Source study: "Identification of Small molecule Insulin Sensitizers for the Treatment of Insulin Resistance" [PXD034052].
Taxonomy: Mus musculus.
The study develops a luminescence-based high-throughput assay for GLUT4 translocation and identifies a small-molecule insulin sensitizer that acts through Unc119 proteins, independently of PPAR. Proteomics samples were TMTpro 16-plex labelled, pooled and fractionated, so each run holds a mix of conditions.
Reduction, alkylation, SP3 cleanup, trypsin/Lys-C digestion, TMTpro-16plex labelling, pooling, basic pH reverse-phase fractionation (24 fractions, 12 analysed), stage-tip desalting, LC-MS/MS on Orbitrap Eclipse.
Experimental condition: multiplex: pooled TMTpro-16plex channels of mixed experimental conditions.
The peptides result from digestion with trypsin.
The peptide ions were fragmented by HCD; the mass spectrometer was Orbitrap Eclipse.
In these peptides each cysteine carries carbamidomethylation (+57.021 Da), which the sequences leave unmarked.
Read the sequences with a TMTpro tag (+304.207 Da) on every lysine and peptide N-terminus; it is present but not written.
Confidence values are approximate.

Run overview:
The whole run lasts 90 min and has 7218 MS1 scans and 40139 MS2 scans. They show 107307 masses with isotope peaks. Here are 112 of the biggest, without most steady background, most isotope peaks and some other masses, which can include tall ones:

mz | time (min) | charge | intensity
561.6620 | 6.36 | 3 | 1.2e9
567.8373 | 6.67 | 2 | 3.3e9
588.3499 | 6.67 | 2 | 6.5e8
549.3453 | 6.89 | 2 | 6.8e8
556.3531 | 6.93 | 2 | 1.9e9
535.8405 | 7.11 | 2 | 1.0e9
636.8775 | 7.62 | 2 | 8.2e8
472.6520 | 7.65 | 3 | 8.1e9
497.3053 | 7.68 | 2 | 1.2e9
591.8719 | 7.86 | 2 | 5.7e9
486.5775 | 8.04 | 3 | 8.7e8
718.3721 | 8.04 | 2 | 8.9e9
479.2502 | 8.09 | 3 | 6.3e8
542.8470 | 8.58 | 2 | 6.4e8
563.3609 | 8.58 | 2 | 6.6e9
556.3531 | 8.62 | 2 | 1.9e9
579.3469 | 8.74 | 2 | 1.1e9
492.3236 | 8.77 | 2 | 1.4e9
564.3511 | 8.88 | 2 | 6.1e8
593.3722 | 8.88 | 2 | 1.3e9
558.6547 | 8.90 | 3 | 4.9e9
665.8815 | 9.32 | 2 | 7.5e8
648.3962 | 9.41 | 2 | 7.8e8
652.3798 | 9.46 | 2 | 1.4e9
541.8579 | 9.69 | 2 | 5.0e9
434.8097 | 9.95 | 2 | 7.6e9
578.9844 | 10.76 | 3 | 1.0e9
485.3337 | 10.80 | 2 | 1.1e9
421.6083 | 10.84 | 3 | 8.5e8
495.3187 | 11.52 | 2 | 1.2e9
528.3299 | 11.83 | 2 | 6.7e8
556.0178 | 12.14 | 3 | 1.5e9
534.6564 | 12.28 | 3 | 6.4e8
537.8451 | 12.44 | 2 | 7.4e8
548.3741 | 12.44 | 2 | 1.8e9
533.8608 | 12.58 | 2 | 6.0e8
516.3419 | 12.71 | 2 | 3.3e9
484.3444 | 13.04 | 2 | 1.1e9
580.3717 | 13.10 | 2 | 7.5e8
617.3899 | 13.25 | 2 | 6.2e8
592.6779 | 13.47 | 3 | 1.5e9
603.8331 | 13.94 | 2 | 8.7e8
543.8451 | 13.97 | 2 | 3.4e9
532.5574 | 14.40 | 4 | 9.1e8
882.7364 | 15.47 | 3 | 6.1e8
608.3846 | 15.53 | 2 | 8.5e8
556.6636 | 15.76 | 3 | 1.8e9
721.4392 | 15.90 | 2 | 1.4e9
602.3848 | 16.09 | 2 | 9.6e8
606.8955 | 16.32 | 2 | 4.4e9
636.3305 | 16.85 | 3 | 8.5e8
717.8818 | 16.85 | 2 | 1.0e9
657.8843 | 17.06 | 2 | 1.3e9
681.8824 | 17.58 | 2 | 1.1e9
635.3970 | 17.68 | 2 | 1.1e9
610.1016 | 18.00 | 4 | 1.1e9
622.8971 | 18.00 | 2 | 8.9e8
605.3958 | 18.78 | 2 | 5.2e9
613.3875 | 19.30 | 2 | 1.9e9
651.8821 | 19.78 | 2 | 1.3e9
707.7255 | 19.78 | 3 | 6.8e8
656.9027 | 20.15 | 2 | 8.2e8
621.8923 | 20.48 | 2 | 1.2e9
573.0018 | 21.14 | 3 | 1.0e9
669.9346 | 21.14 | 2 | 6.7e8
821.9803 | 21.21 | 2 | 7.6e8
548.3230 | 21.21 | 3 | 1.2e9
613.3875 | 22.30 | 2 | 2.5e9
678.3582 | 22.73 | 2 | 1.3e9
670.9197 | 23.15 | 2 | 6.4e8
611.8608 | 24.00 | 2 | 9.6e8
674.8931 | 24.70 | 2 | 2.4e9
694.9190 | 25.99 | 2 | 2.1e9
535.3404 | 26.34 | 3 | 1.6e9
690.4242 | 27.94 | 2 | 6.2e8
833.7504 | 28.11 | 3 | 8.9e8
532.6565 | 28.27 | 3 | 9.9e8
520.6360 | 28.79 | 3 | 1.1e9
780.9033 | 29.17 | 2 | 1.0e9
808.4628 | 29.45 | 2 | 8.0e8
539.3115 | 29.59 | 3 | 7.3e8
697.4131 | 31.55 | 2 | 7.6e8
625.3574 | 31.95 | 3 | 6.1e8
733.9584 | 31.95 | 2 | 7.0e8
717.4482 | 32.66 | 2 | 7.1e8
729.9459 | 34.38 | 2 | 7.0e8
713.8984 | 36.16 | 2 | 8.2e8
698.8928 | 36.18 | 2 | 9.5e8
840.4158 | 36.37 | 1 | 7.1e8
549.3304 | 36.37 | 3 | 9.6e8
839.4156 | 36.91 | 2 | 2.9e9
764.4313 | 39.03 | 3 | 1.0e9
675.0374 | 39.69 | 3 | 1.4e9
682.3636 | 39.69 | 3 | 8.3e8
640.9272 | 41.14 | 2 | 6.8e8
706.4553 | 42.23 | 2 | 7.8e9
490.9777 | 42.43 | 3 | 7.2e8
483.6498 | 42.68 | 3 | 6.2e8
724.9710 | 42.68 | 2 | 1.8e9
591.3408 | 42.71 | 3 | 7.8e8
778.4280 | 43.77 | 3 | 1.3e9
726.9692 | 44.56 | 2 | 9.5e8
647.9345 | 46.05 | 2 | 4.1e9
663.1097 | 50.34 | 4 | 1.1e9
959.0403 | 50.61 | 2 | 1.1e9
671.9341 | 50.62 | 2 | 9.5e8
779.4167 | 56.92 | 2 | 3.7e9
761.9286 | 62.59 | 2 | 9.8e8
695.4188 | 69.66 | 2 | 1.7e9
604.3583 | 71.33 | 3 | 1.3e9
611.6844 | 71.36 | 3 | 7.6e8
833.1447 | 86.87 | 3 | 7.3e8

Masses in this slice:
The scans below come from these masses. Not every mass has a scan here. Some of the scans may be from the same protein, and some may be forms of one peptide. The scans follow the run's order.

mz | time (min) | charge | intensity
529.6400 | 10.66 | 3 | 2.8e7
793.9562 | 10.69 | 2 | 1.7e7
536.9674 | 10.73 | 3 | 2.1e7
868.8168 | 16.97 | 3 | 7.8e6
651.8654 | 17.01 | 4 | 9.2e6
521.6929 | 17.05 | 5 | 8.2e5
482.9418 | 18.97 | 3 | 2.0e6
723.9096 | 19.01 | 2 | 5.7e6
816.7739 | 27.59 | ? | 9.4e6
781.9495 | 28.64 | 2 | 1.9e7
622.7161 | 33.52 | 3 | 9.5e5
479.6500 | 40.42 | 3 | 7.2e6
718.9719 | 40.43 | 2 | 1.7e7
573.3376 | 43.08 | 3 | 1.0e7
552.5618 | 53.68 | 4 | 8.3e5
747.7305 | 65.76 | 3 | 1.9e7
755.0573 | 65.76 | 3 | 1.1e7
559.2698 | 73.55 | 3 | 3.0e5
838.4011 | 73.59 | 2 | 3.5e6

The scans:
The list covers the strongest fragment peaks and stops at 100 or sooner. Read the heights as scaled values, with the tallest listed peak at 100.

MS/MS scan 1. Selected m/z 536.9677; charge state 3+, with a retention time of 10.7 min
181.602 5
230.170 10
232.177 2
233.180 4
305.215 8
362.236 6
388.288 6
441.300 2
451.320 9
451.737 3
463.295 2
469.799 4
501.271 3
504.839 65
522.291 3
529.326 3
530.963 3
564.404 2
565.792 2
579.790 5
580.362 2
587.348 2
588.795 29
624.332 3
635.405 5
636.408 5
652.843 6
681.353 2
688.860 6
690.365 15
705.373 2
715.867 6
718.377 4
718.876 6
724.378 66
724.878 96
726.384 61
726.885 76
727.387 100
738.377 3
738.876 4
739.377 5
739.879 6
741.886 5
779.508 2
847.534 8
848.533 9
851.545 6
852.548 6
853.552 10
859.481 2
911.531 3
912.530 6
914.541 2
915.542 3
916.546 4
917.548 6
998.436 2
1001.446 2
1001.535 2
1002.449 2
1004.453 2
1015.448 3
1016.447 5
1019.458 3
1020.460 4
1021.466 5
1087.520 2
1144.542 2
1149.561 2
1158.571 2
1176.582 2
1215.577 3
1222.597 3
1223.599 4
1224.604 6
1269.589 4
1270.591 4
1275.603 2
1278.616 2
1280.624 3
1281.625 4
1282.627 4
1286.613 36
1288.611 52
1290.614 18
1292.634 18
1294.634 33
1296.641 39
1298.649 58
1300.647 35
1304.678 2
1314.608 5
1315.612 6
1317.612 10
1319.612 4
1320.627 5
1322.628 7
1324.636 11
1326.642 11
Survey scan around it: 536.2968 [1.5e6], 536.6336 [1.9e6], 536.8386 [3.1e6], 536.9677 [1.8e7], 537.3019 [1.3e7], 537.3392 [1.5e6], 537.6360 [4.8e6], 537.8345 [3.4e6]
Top candidate: no peptide assigned

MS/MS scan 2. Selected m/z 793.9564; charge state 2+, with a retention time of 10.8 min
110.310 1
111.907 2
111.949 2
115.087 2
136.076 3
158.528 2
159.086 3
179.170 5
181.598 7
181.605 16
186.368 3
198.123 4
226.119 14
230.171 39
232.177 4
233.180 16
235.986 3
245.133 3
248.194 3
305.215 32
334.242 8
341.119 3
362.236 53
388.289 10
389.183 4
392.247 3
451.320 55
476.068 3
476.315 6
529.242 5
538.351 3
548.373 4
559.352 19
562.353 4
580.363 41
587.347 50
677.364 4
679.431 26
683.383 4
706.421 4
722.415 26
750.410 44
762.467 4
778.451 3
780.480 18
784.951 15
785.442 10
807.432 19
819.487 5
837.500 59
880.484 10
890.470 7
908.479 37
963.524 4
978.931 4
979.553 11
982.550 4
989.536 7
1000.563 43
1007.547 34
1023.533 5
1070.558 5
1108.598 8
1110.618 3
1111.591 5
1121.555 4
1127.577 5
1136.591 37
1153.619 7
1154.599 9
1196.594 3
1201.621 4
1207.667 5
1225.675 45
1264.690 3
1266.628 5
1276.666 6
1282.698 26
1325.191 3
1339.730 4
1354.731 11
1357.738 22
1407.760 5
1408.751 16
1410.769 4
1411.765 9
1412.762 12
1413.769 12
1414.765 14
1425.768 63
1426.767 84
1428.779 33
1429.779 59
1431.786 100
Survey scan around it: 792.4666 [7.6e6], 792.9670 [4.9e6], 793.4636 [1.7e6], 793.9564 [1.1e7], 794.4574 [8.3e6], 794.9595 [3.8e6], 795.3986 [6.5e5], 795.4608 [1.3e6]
Top candidate: GPQYGTVEK
Match probability: 0.99
Fragment annotation:
imm. Y: 136.076
int PQ-CO: 198.123
int PQ: 226.119
tag ion: 305.215
a1: 334.242
b1: 362.236
int PQY: 389.183
y1: 451.320
a3: 559.352
y2-H2O: 562.353
y2: 580.363
b3: 587.347
y3: 679.431
a4: 722.415
b4: 750.410
y4-H2O: 762.467
y4: 780.480
p-H2O++: 784.951
p-NH3++: 785.442
b5: 807.432
y5-H2O: 819.487
y5: 837.500
a6: 880.484
b6-H2O: 890.470
b6: 908.479
a7: 979.553
y6-H2O: 982.550
b7-H2O: 989.536
y6: 1000.563
b7: 1007.547
a8: 1108.598
y7-H2O: 1110.618
y7-NH3: 1111.591
b8: 1136.591
y8-H2O: 1207.667
y8: 1225.675

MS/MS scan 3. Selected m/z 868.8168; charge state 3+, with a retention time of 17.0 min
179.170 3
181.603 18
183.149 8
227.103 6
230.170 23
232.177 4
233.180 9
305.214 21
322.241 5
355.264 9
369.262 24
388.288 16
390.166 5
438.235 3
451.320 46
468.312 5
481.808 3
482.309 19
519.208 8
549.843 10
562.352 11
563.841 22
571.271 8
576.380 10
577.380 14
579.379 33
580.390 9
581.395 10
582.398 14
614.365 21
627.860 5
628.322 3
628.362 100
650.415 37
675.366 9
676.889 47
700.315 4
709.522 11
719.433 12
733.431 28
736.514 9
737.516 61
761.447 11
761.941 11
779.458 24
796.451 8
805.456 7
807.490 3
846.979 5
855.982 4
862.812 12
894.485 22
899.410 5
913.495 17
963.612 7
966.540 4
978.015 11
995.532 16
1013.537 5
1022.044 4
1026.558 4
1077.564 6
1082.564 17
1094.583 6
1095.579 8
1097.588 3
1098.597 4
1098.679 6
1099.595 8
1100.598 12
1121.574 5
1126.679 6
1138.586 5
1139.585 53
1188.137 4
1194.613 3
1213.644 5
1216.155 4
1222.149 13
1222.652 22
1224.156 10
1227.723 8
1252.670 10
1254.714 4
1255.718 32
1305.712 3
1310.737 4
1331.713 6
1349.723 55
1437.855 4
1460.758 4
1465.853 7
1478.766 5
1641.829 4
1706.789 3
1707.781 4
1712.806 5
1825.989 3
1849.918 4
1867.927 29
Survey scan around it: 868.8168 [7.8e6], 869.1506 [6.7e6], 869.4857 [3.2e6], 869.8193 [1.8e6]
Top candidate: KPEYEPIGSTDEAQK
Match probability: 0.99
Fragment annotation:
int PE: 227.103
tag ion: 305.214
b1++: 369.262
int PEY: 390.166
y1: 451.320
b3++: 482.309
int PEYE: 519.208
y2-NH3: 562.352
b4++: 563.841
int PIGSTD: 571.271
y2: 579.379
b5++: 628.362
y3: 650.415
y10++: 675.366
b6++: 676.889
a1: 709.522
b7++: 733.431
b1: 737.516
y4-H2O: 761.447
b8++: 761.941
y4: 779.458
b9-H2O++: 796.451
b9++: 805.456
b10-H2O++: 846.979
b10++: 855.982
p-H2O+++: 862.812
y5: 894.485
b11++: 913.495
b3: 963.612
b12++: 978.015
y6: 995.532
b13++: 1013.537
b14++: 1077.564
y7: 1082.564
a4: 1098.679
y8-H2O: 1121.574
b4: 1126.679
y8: 1139.585
a5: 1227.723
y9: 1252.670
b5: 1255.718
y10-H2O: 1331.713
y10: 1349.723
a7: 1437.855
y11-H2O: 1460.758
b7: 1465.853
y11: 1478.766
y12: 1641.829
b11: 1825.989
y14-H2O: 1849.918
y14: 1867.927

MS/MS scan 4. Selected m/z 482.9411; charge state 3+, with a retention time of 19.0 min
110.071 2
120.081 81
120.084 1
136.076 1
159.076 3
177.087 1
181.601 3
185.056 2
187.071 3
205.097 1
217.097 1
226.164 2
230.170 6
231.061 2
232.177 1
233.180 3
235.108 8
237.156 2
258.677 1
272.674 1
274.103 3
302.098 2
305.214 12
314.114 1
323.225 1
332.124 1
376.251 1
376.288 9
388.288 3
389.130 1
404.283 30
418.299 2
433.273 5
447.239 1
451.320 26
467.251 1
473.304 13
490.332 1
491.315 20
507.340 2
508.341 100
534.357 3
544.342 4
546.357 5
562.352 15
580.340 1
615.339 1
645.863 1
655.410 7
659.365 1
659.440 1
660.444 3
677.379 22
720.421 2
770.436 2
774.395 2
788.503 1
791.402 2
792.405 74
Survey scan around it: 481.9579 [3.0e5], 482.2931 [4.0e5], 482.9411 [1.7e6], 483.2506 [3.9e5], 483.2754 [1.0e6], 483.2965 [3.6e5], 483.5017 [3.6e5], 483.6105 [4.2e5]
Top candidate: VSADDFGK
Match probability: 0.99
Fragment annotation:
imm. F: 120.081
int SA: 159.076
int AD: 187.071
int FG: 205.097
y1++: 226.164
int DD: 231.061
int SAD: 274.103
int ADD: 302.098
tag ion: 305.214
a1: 376.288
int SADD: 389.130
b1: 404.283
y1: 451.320
b2-H2O: 473.304
y2-H2O: 490.332
b2: 491.315
y2: 508.341
a3: 534.357
b3-H2O: 544.342
b3: 562.352
y3: 655.410
b4-H2O: 659.365
b4: 677.379
y4: 770.436
b5-H2O: 774.395
b5: 792.405

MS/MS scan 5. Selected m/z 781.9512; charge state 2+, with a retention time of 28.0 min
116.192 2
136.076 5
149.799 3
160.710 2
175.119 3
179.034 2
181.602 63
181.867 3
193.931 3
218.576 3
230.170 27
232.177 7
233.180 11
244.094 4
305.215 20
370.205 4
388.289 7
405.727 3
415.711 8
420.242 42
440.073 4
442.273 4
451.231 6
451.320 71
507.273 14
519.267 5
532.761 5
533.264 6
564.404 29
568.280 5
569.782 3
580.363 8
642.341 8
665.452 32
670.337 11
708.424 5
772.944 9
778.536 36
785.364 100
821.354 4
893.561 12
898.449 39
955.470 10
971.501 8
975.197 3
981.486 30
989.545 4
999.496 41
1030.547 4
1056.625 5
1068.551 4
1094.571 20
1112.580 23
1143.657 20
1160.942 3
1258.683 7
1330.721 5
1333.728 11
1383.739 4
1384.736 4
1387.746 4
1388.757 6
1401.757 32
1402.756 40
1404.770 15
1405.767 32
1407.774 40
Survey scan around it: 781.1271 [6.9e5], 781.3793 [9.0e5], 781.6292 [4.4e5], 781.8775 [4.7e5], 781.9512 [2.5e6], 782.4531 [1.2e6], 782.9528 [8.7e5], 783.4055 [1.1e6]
Top candidate: DSYDLTIK
Match probability: 0.99
Fragment annotation:
imm. Y: 136.076
tag ion: 305.215
b1: 420.242
y1: 451.320
b2: 507.273
y2: 564.404
a3: 642.341
y3: 665.452
b3: 670.337
p-H2O++: 772.944
y4: 778.536
b4: 785.364
y5: 893.561
b5: 898.449
a6: 971.501
b6-H2O: 981.486
b6: 999.496
y6: 1056.625
b7-H2O: 1094.571
b7: 1112.580
y7: 1143.657

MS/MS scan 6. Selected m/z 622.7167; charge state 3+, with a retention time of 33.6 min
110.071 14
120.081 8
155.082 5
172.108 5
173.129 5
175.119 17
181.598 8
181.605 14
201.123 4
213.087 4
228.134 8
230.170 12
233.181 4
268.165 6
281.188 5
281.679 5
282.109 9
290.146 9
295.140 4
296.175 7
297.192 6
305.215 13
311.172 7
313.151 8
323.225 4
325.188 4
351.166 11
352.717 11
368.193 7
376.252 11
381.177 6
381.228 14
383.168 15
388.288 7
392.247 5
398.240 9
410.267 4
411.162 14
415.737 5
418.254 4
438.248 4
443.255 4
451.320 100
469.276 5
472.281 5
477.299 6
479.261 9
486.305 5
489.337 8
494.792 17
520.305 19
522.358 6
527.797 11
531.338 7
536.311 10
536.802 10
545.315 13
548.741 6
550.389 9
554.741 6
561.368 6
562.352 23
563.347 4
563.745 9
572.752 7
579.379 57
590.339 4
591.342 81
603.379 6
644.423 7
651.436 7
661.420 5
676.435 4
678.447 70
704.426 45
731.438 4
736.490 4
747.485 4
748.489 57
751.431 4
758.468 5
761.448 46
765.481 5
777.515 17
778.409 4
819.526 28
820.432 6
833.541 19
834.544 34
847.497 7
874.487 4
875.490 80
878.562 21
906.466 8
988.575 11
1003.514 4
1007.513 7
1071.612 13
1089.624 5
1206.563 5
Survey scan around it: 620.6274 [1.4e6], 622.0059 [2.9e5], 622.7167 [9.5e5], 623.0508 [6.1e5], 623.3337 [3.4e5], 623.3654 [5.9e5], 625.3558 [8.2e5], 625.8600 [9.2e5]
Top candidate: SQALGNITVVQK
Match probability: 0.99
Fragment annotation:
int TV-CO: 173.129
int TV: 201.123
int NI: 228.134
y2-NH3++: 281.679
tag ion: 305.215
b1: 392.247
int LGNI: 398.240
y1: 451.320
b2: 520.305
y2-H2O: 561.368
y2-NH3: 562.352
a3: 563.347
y2: 579.379
b3: 591.342
y3-NH3: 661.420
a4: 676.435
y3: 678.447
b4: 704.426
b5: 761.448
y4: 777.515
a6: 847.497
b6: 875.490
y5: 878.562
b7: 988.575
b8-H2O: 1071.612
b8: 1089.624

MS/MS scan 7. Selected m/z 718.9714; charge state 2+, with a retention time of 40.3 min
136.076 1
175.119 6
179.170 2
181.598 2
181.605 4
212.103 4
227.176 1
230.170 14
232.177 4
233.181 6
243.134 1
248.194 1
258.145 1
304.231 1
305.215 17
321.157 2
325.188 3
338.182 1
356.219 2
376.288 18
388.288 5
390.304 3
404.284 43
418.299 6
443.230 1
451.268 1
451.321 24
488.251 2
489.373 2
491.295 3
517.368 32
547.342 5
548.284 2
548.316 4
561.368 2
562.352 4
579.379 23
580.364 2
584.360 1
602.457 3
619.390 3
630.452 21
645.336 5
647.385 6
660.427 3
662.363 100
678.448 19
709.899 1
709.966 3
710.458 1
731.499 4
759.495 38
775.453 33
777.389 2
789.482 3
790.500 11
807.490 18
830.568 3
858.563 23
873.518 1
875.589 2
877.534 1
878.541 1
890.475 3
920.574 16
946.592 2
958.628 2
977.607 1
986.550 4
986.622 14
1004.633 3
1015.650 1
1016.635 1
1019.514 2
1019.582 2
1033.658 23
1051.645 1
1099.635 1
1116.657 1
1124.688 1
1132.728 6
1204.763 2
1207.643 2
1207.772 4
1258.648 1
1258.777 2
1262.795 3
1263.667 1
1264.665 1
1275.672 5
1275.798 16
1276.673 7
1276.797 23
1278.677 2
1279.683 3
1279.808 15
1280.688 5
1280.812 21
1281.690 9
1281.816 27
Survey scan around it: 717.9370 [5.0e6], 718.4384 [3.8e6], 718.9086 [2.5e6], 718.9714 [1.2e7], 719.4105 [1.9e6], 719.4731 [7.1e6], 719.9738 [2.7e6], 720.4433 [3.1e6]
Top candidate: VLLEVQK
Match probability: 0.99
Fragment annotation:
int LL: 227.176
int LE: 243.134
tag ion: 305.215
int LLE: 356.219
a1: 376.288
b1: 404.284
y1: 451.321
a2: 489.373
b2: 517.368
y2-H2O: 561.368
y2-NH3: 562.352
y2: 579.379
a3: 602.457
b3: 630.452
y3: 678.448
p-H2O++: 709.966
p-NH3++: 710.458
a4: 731.499
b4: 759.495
y4-H2O: 789.482
y4: 807.490
a5: 830.568
b5: 858.563
y5: 920.574
a6: 958.628
b6: 986.622
y6-H2O: 1015.650
y6-NH3: 1016.635
y6: 1033.658

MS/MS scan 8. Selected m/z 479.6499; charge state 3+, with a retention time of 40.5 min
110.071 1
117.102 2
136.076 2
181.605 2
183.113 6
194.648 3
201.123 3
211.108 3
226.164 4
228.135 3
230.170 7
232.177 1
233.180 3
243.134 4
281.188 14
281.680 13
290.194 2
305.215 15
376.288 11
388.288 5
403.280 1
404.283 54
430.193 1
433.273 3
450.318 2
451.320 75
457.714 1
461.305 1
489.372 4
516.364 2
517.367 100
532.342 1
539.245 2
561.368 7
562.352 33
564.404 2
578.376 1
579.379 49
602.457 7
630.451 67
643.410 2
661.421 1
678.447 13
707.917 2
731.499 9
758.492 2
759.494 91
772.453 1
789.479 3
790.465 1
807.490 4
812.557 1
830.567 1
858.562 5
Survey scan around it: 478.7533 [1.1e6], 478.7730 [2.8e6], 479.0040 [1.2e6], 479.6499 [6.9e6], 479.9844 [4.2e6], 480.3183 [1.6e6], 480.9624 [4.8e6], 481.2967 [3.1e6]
The same neutral mass as scan 7, in a different charge state and at about the same time. Shared peaks include that scan's b2, b3, b4, b5, y1, y2, y3 and y4.
Top candidate: VLLEVQK
Match probability: 0.99
Fragment annotation:
y1++: 226.164
int VQ: 228.135
int LE: 243.134
y2-NH3++: 281.680
y2++: 290.194
tag ion: 305.215
a1: 376.288
b1: 404.283
y1: 451.320
a2: 489.372
b2: 517.367
y2-H2O: 561.368
y2-NH3: 562.352
y2: 579.379
a3: 602.457
b3: 630.451
y3-NH3: 661.421
y3: 678.447
a4: 731.499
b4: 759.494
y4-H2O: 789.479
y4-NH3: 790.465
y4: 807.490
a5: 830.567
b5: 858.562

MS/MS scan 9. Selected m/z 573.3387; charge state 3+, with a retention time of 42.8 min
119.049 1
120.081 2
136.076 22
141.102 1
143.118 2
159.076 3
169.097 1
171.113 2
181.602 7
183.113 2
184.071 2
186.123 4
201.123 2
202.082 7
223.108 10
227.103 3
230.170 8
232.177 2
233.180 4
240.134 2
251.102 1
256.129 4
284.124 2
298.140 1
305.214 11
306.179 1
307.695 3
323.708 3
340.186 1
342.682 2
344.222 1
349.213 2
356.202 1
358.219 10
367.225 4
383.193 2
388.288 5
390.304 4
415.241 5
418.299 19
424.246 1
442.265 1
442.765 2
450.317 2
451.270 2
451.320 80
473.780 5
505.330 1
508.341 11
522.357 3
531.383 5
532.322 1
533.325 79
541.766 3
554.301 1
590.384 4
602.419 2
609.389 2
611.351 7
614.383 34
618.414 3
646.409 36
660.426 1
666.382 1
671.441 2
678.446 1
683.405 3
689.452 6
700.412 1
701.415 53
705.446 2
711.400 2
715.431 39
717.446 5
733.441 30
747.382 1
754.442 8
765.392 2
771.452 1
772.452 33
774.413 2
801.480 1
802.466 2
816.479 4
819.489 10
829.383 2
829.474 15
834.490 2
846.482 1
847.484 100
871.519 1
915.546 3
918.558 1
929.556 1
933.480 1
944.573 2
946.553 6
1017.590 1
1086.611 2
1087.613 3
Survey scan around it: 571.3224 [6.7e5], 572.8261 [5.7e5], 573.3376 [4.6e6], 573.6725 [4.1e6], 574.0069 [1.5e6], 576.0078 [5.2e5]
Top candidate: LDLSNVASYK
Match probability: 0.99
Fragment annotation:
imm. Y: 136.076
int VA-CO: 143.118
int AS: 159.076
int VA: 171.113
int LS-H2O: 183.113
int SN-H2O: 184.071
int LS: 201.123
int SN: 202.082
int SY-CO: 223.108
int SY: 251.102
tag ion: 305.214
y2++: 307.695
a1: 390.304
b1: 418.299
y1: 451.320
a2: 505.330
b2: 533.325
y2: 614.383
a3: 618.414
b3: 646.409
y3-H2O: 683.405
y3: 701.415
a4: 705.446
b4-H2O: 715.431
b4: 733.441
y4-H2O: 754.442
y4: 772.452
a5: 819.489
b5-H2O: 829.474
b5: 847.484
y5: 871.519
a6: 918.558
b6: 946.553
b7: 1017.590
b8-H2O: 1086.611
b8-H2O M+1: 1087.613

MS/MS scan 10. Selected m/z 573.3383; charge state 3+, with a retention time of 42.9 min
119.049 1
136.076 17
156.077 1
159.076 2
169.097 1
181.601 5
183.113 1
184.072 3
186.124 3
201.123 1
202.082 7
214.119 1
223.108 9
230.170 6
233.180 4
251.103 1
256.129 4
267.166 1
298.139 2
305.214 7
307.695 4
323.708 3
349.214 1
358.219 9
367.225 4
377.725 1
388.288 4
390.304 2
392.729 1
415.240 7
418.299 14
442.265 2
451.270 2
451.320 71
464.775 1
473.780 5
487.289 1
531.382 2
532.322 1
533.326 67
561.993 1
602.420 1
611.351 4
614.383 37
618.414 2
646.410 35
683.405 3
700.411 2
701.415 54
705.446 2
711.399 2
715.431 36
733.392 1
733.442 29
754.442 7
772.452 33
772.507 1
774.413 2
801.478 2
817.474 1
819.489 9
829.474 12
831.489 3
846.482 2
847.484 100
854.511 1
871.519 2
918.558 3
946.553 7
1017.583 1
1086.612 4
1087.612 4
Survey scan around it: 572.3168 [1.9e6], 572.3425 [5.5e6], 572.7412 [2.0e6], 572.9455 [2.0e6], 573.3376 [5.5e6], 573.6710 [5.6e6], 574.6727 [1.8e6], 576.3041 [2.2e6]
Same precursor as scan 9 and at about the same time. Shared peaks include scan 9's b6, b7, y1, y2, y2++, y3, y4 and y5.
Top candidate: LDLSNVASYK
Match probability: 0.99
Fragment annotation:
imm. Y: 136.076
int AS: 159.076
int LS-H2O: 183.113
int SN-H2O: 184.072
int NV-CO: 186.124
int LS: 201.123
int SN: 202.082
int NV: 214.119
int SY-CO: 223.108
int SY: 251.103
tag ion: 305.214
y2++: 307.695
y4-H2O++: 377.725
a1: 390.304
b1: 418.299
y1: 451.320
b2: 533.326
y2: 614.383
a3: 618.414
b3: 646.410
y3-H2O: 683.405
y3: 701.415
a4: 705.446
b4-H2O: 715.431
b4: 733.442
y4-H2O: 754.442
y4: 772.452
a5: 819.489
b5-H2O: 829.474
b5: 847.484
y5: 871.519
a6: 918.558
b6: 946.553
b7: 1017.583
b8-H2O: 1086.612
b8-H2O M+1: 1087.612

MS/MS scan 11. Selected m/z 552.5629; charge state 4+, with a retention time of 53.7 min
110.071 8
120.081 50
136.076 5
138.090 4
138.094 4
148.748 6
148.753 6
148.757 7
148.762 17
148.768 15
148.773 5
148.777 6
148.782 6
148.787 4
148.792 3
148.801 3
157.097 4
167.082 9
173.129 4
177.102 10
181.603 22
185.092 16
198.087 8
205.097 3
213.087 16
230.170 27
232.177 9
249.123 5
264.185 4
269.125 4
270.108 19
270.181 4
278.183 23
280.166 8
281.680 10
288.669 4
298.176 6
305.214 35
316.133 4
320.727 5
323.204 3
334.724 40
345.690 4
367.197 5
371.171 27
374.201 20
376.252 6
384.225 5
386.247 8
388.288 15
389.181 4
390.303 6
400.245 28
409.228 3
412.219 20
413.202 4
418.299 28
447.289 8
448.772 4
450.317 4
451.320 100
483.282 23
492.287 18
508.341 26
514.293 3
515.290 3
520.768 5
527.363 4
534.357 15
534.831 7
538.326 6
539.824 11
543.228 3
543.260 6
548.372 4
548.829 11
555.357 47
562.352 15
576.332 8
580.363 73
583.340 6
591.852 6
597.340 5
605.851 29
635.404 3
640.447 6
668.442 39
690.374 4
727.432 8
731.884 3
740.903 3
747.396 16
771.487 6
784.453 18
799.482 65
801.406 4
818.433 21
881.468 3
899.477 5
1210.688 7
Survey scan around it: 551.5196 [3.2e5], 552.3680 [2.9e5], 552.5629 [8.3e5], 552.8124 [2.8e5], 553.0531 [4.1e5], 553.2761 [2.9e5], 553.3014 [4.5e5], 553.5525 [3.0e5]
Top candidate: IHIMPSLNPDGFEK at M+1
Match probability: 0.99
Fragment annotation:
imm. H: 110.071
imm. F: 120.081
int PS-CO: 157.097
int PS-H2O: 167.082
int GF-CO: 177.102
int PS: 185.092
int GF: 205.097
int PD: 213.087
int PDG: 270.108
b2++: 278.183
int PSL-H2O: 280.166
y2-H2O++: 281.680
int PSL: 298.176
tag ion: 305.214
int MPS: 316.133
b3++: 334.724
a1: 390.303
b4++: 400.245
int PSLN: 412.219
b1: 418.299
b5++: 448.772
y1: 451.320
b6-H2O++: 483.282
b6++: 492.287
a2: 527.363
b7-H2O++: 539.824
b7++: 548.829
b2: 555.357
y2-H2O: 562.352
y2: 580.363
b8-NH3++: 597.340
b8++: 605.851
a3: 640.447
b3: 668.442
y3: 727.432
b11-NH3++: 731.884
a4: 771.487
y4: 784.453
b4: 799.482
y5-H2O: 881.468
y5: 899.477
b8: 1210.688

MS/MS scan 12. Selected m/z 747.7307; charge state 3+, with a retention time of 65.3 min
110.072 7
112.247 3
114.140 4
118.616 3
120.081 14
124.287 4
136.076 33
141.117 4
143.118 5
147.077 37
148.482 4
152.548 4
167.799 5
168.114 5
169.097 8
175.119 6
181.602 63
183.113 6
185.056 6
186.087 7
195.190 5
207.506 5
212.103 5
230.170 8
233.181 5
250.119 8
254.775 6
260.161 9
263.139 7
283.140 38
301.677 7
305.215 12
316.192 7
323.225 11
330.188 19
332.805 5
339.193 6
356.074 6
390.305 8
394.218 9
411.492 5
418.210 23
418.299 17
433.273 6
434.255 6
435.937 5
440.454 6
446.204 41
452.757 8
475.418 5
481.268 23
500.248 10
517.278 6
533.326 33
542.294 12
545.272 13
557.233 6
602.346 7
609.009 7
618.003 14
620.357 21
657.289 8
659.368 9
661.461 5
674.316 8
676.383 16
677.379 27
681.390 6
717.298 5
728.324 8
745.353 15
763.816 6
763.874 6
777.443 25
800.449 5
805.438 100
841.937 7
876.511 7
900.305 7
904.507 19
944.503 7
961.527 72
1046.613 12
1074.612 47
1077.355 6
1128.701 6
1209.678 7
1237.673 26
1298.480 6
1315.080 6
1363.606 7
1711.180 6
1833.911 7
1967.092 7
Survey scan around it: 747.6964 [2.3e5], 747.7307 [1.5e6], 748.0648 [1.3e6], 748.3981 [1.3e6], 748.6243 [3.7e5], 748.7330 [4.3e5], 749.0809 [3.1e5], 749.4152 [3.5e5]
Top candidate: LDSGQVGLYPANYVEAIQ
Match probability: 0.99
Fragment annotation:
imm. Y: 136.076
y1: 147.077
y2: 260.161
int PAN: 283.140
tag ion: 305.215
a1: 390.305
b1: 418.299
int YPAN: 446.204
b2: 533.326
int PANYV: 545.272
b3-H2O: 602.346
b3: 620.357
b4-H2O: 659.368
int PANYVE: 674.316
b4: 677.379
a5: 777.443
b5: 805.438
a6: 876.511
b6: 904.507
b7-NH3: 944.503
b7: 961.527
a8: 1046.613
b8: 1074.612
a9: 1209.678
b9: 1237.673

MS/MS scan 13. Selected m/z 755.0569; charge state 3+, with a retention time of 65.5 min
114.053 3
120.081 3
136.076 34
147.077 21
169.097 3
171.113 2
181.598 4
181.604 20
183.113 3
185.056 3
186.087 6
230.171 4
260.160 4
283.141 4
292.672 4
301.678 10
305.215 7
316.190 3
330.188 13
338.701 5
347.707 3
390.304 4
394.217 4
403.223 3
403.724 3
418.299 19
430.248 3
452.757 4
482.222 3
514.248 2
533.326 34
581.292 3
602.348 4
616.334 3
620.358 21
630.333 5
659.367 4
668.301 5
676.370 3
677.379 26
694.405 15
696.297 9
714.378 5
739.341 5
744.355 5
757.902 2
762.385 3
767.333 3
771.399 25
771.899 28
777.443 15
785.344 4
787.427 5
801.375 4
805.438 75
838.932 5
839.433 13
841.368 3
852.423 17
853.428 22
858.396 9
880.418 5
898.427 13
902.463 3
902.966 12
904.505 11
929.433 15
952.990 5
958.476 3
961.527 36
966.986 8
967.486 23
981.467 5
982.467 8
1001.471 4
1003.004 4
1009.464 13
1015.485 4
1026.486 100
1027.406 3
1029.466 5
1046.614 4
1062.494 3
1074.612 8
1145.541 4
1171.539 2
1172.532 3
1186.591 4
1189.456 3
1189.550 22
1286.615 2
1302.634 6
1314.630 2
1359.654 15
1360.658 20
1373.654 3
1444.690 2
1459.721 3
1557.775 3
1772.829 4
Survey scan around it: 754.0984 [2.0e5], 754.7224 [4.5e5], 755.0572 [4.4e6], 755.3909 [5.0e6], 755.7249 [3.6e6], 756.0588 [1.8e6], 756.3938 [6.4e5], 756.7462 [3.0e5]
Against scan 12, the neutral mass is about 21.98 Da heavier. The peaks in common include that scan's b3, b4, b5, b6, b7, b8, y1 and y2.
Top candidate: LDSGQVGLYPANYVEAIQ with a sodium ion in place of a proton (+21.982 Da) (unlocalised)
Match probability: 0.90
Fragment annotation:
imm. Y: 136.076
y1: 147.077
int PA: 169.097
int GL: 171.113
int GQ: 186.087
y2: 260.160
int PAN: 283.141
tag ion: 305.215
a1: 390.304
b1: 418.299
y4: 482.222
b2: 533.326
y5: 581.292
b3-H2O: 602.348
b3: 620.358
b4-H2O: 659.367
b4: 677.379
int PANYVE[Cation:Na]: 696.297
y6: 744.355
a5: 777.443
b5-H2O: 787.427
b5: 805.438
y7-NH3: 841.368
y7: 858.396
b6: 904.505
y8: 929.433
b7: 961.527
y9-NH3: 1009.464
y9: 1026.486
a8: 1046.614
b8: 1074.612
y10-H2O: 1171.539
y10-NH3: 1172.532
y10: 1189.550
y11: 1302.634
y12: 1359.654
y12 M+1: 1360.658

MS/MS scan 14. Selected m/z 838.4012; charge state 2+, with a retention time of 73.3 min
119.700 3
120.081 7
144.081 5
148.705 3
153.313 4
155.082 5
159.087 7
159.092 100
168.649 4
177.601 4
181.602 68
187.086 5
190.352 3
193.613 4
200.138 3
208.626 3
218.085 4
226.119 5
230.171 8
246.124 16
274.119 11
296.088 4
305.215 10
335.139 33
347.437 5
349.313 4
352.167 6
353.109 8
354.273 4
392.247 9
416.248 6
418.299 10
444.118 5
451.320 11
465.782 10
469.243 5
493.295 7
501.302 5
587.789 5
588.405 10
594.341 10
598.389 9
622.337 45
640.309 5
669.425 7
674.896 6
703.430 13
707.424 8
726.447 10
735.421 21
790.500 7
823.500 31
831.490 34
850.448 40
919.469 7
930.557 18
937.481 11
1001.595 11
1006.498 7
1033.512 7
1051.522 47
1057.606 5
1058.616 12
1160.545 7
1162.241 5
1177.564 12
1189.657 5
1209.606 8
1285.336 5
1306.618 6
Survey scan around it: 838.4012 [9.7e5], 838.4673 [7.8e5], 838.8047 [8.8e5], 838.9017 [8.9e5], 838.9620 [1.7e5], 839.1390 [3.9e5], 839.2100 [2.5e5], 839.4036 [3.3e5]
Top candidate: STELDSNWSWF
Match probability: 0.99
Fragment annotation:
imm. F: 120.081
imm. W: 159.092
tag ion: 305.215
y2: 352.167
b1: 392.247
b2: 493.295
a3: 594.341
b3: 622.337
a4: 707.424
b4: 735.421
b5: 850.448
b6-H2O: 919.469
b6: 937.481
b7-H2O: 1033.512
b7: 1051.522
b9-H2O: 1306.618

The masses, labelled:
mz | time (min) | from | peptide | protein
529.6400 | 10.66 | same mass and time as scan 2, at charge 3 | GPQYGTVEK | Pacsin2
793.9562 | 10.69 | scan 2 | GPQYGTVEK | Pacsin2
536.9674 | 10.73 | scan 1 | unlabelled | -
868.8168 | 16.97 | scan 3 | KPEYEPIGSTDEAQK | Arfgap3
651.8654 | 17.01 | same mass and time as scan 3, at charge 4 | KPEYEPIGSTDEAQK | Arfgap3
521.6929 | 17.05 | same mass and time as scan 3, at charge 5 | KPEYEPIGSTDEAQK | Arfgap3
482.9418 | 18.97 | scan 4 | VSADDFGK | Eml2
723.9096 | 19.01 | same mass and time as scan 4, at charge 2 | VSADDFGK | Eml2
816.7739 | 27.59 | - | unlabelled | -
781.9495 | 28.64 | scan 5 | DSYDLTIK | Pcdh1
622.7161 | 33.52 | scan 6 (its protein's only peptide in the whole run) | SQALGNITVVQK | Naxd (rests on one peptide)
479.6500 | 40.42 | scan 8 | VLLEVQK | Pacsin2
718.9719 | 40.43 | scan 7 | VLLEVQK | Pacsin2
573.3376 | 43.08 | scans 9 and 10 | LDLSNVASYK | Pacsin2
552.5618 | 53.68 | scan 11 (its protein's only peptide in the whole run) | IHIMPSLNPDGFEK at M+1 | Cpe (rests on one peptide)
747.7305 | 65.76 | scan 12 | LDSGQVGLYPANYVEAIQ | Pacsin2
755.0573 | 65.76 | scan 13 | LDSGQVGLYPANYVEAIQ with a sodium ion in place of a proton (+21.982 Da) (unlocalised) | Pacsin2
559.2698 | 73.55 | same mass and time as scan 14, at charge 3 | STELDSNWSWF | Arfgap3
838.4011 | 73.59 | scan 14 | STELDSNWSWF | Arfgap3

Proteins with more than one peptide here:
- Scans 2, 7, 8, 9, 10, 12 and 13: 4 peptides of Protein kinase C and casein kinase substrate in neurons protein 2 (Pacsin2, Q9WVE8). These scans cover residues 73-81, 247-253, 255-264 and 469-486 of its 486 residues.
- Scans 3 and 14: 2 peptides of ADP-ribosylation factor GTPase-activating protein 3 (Arfgap3, Q9D8S3). These scans cover residues 64-74 and 412-426 of its 523 residues.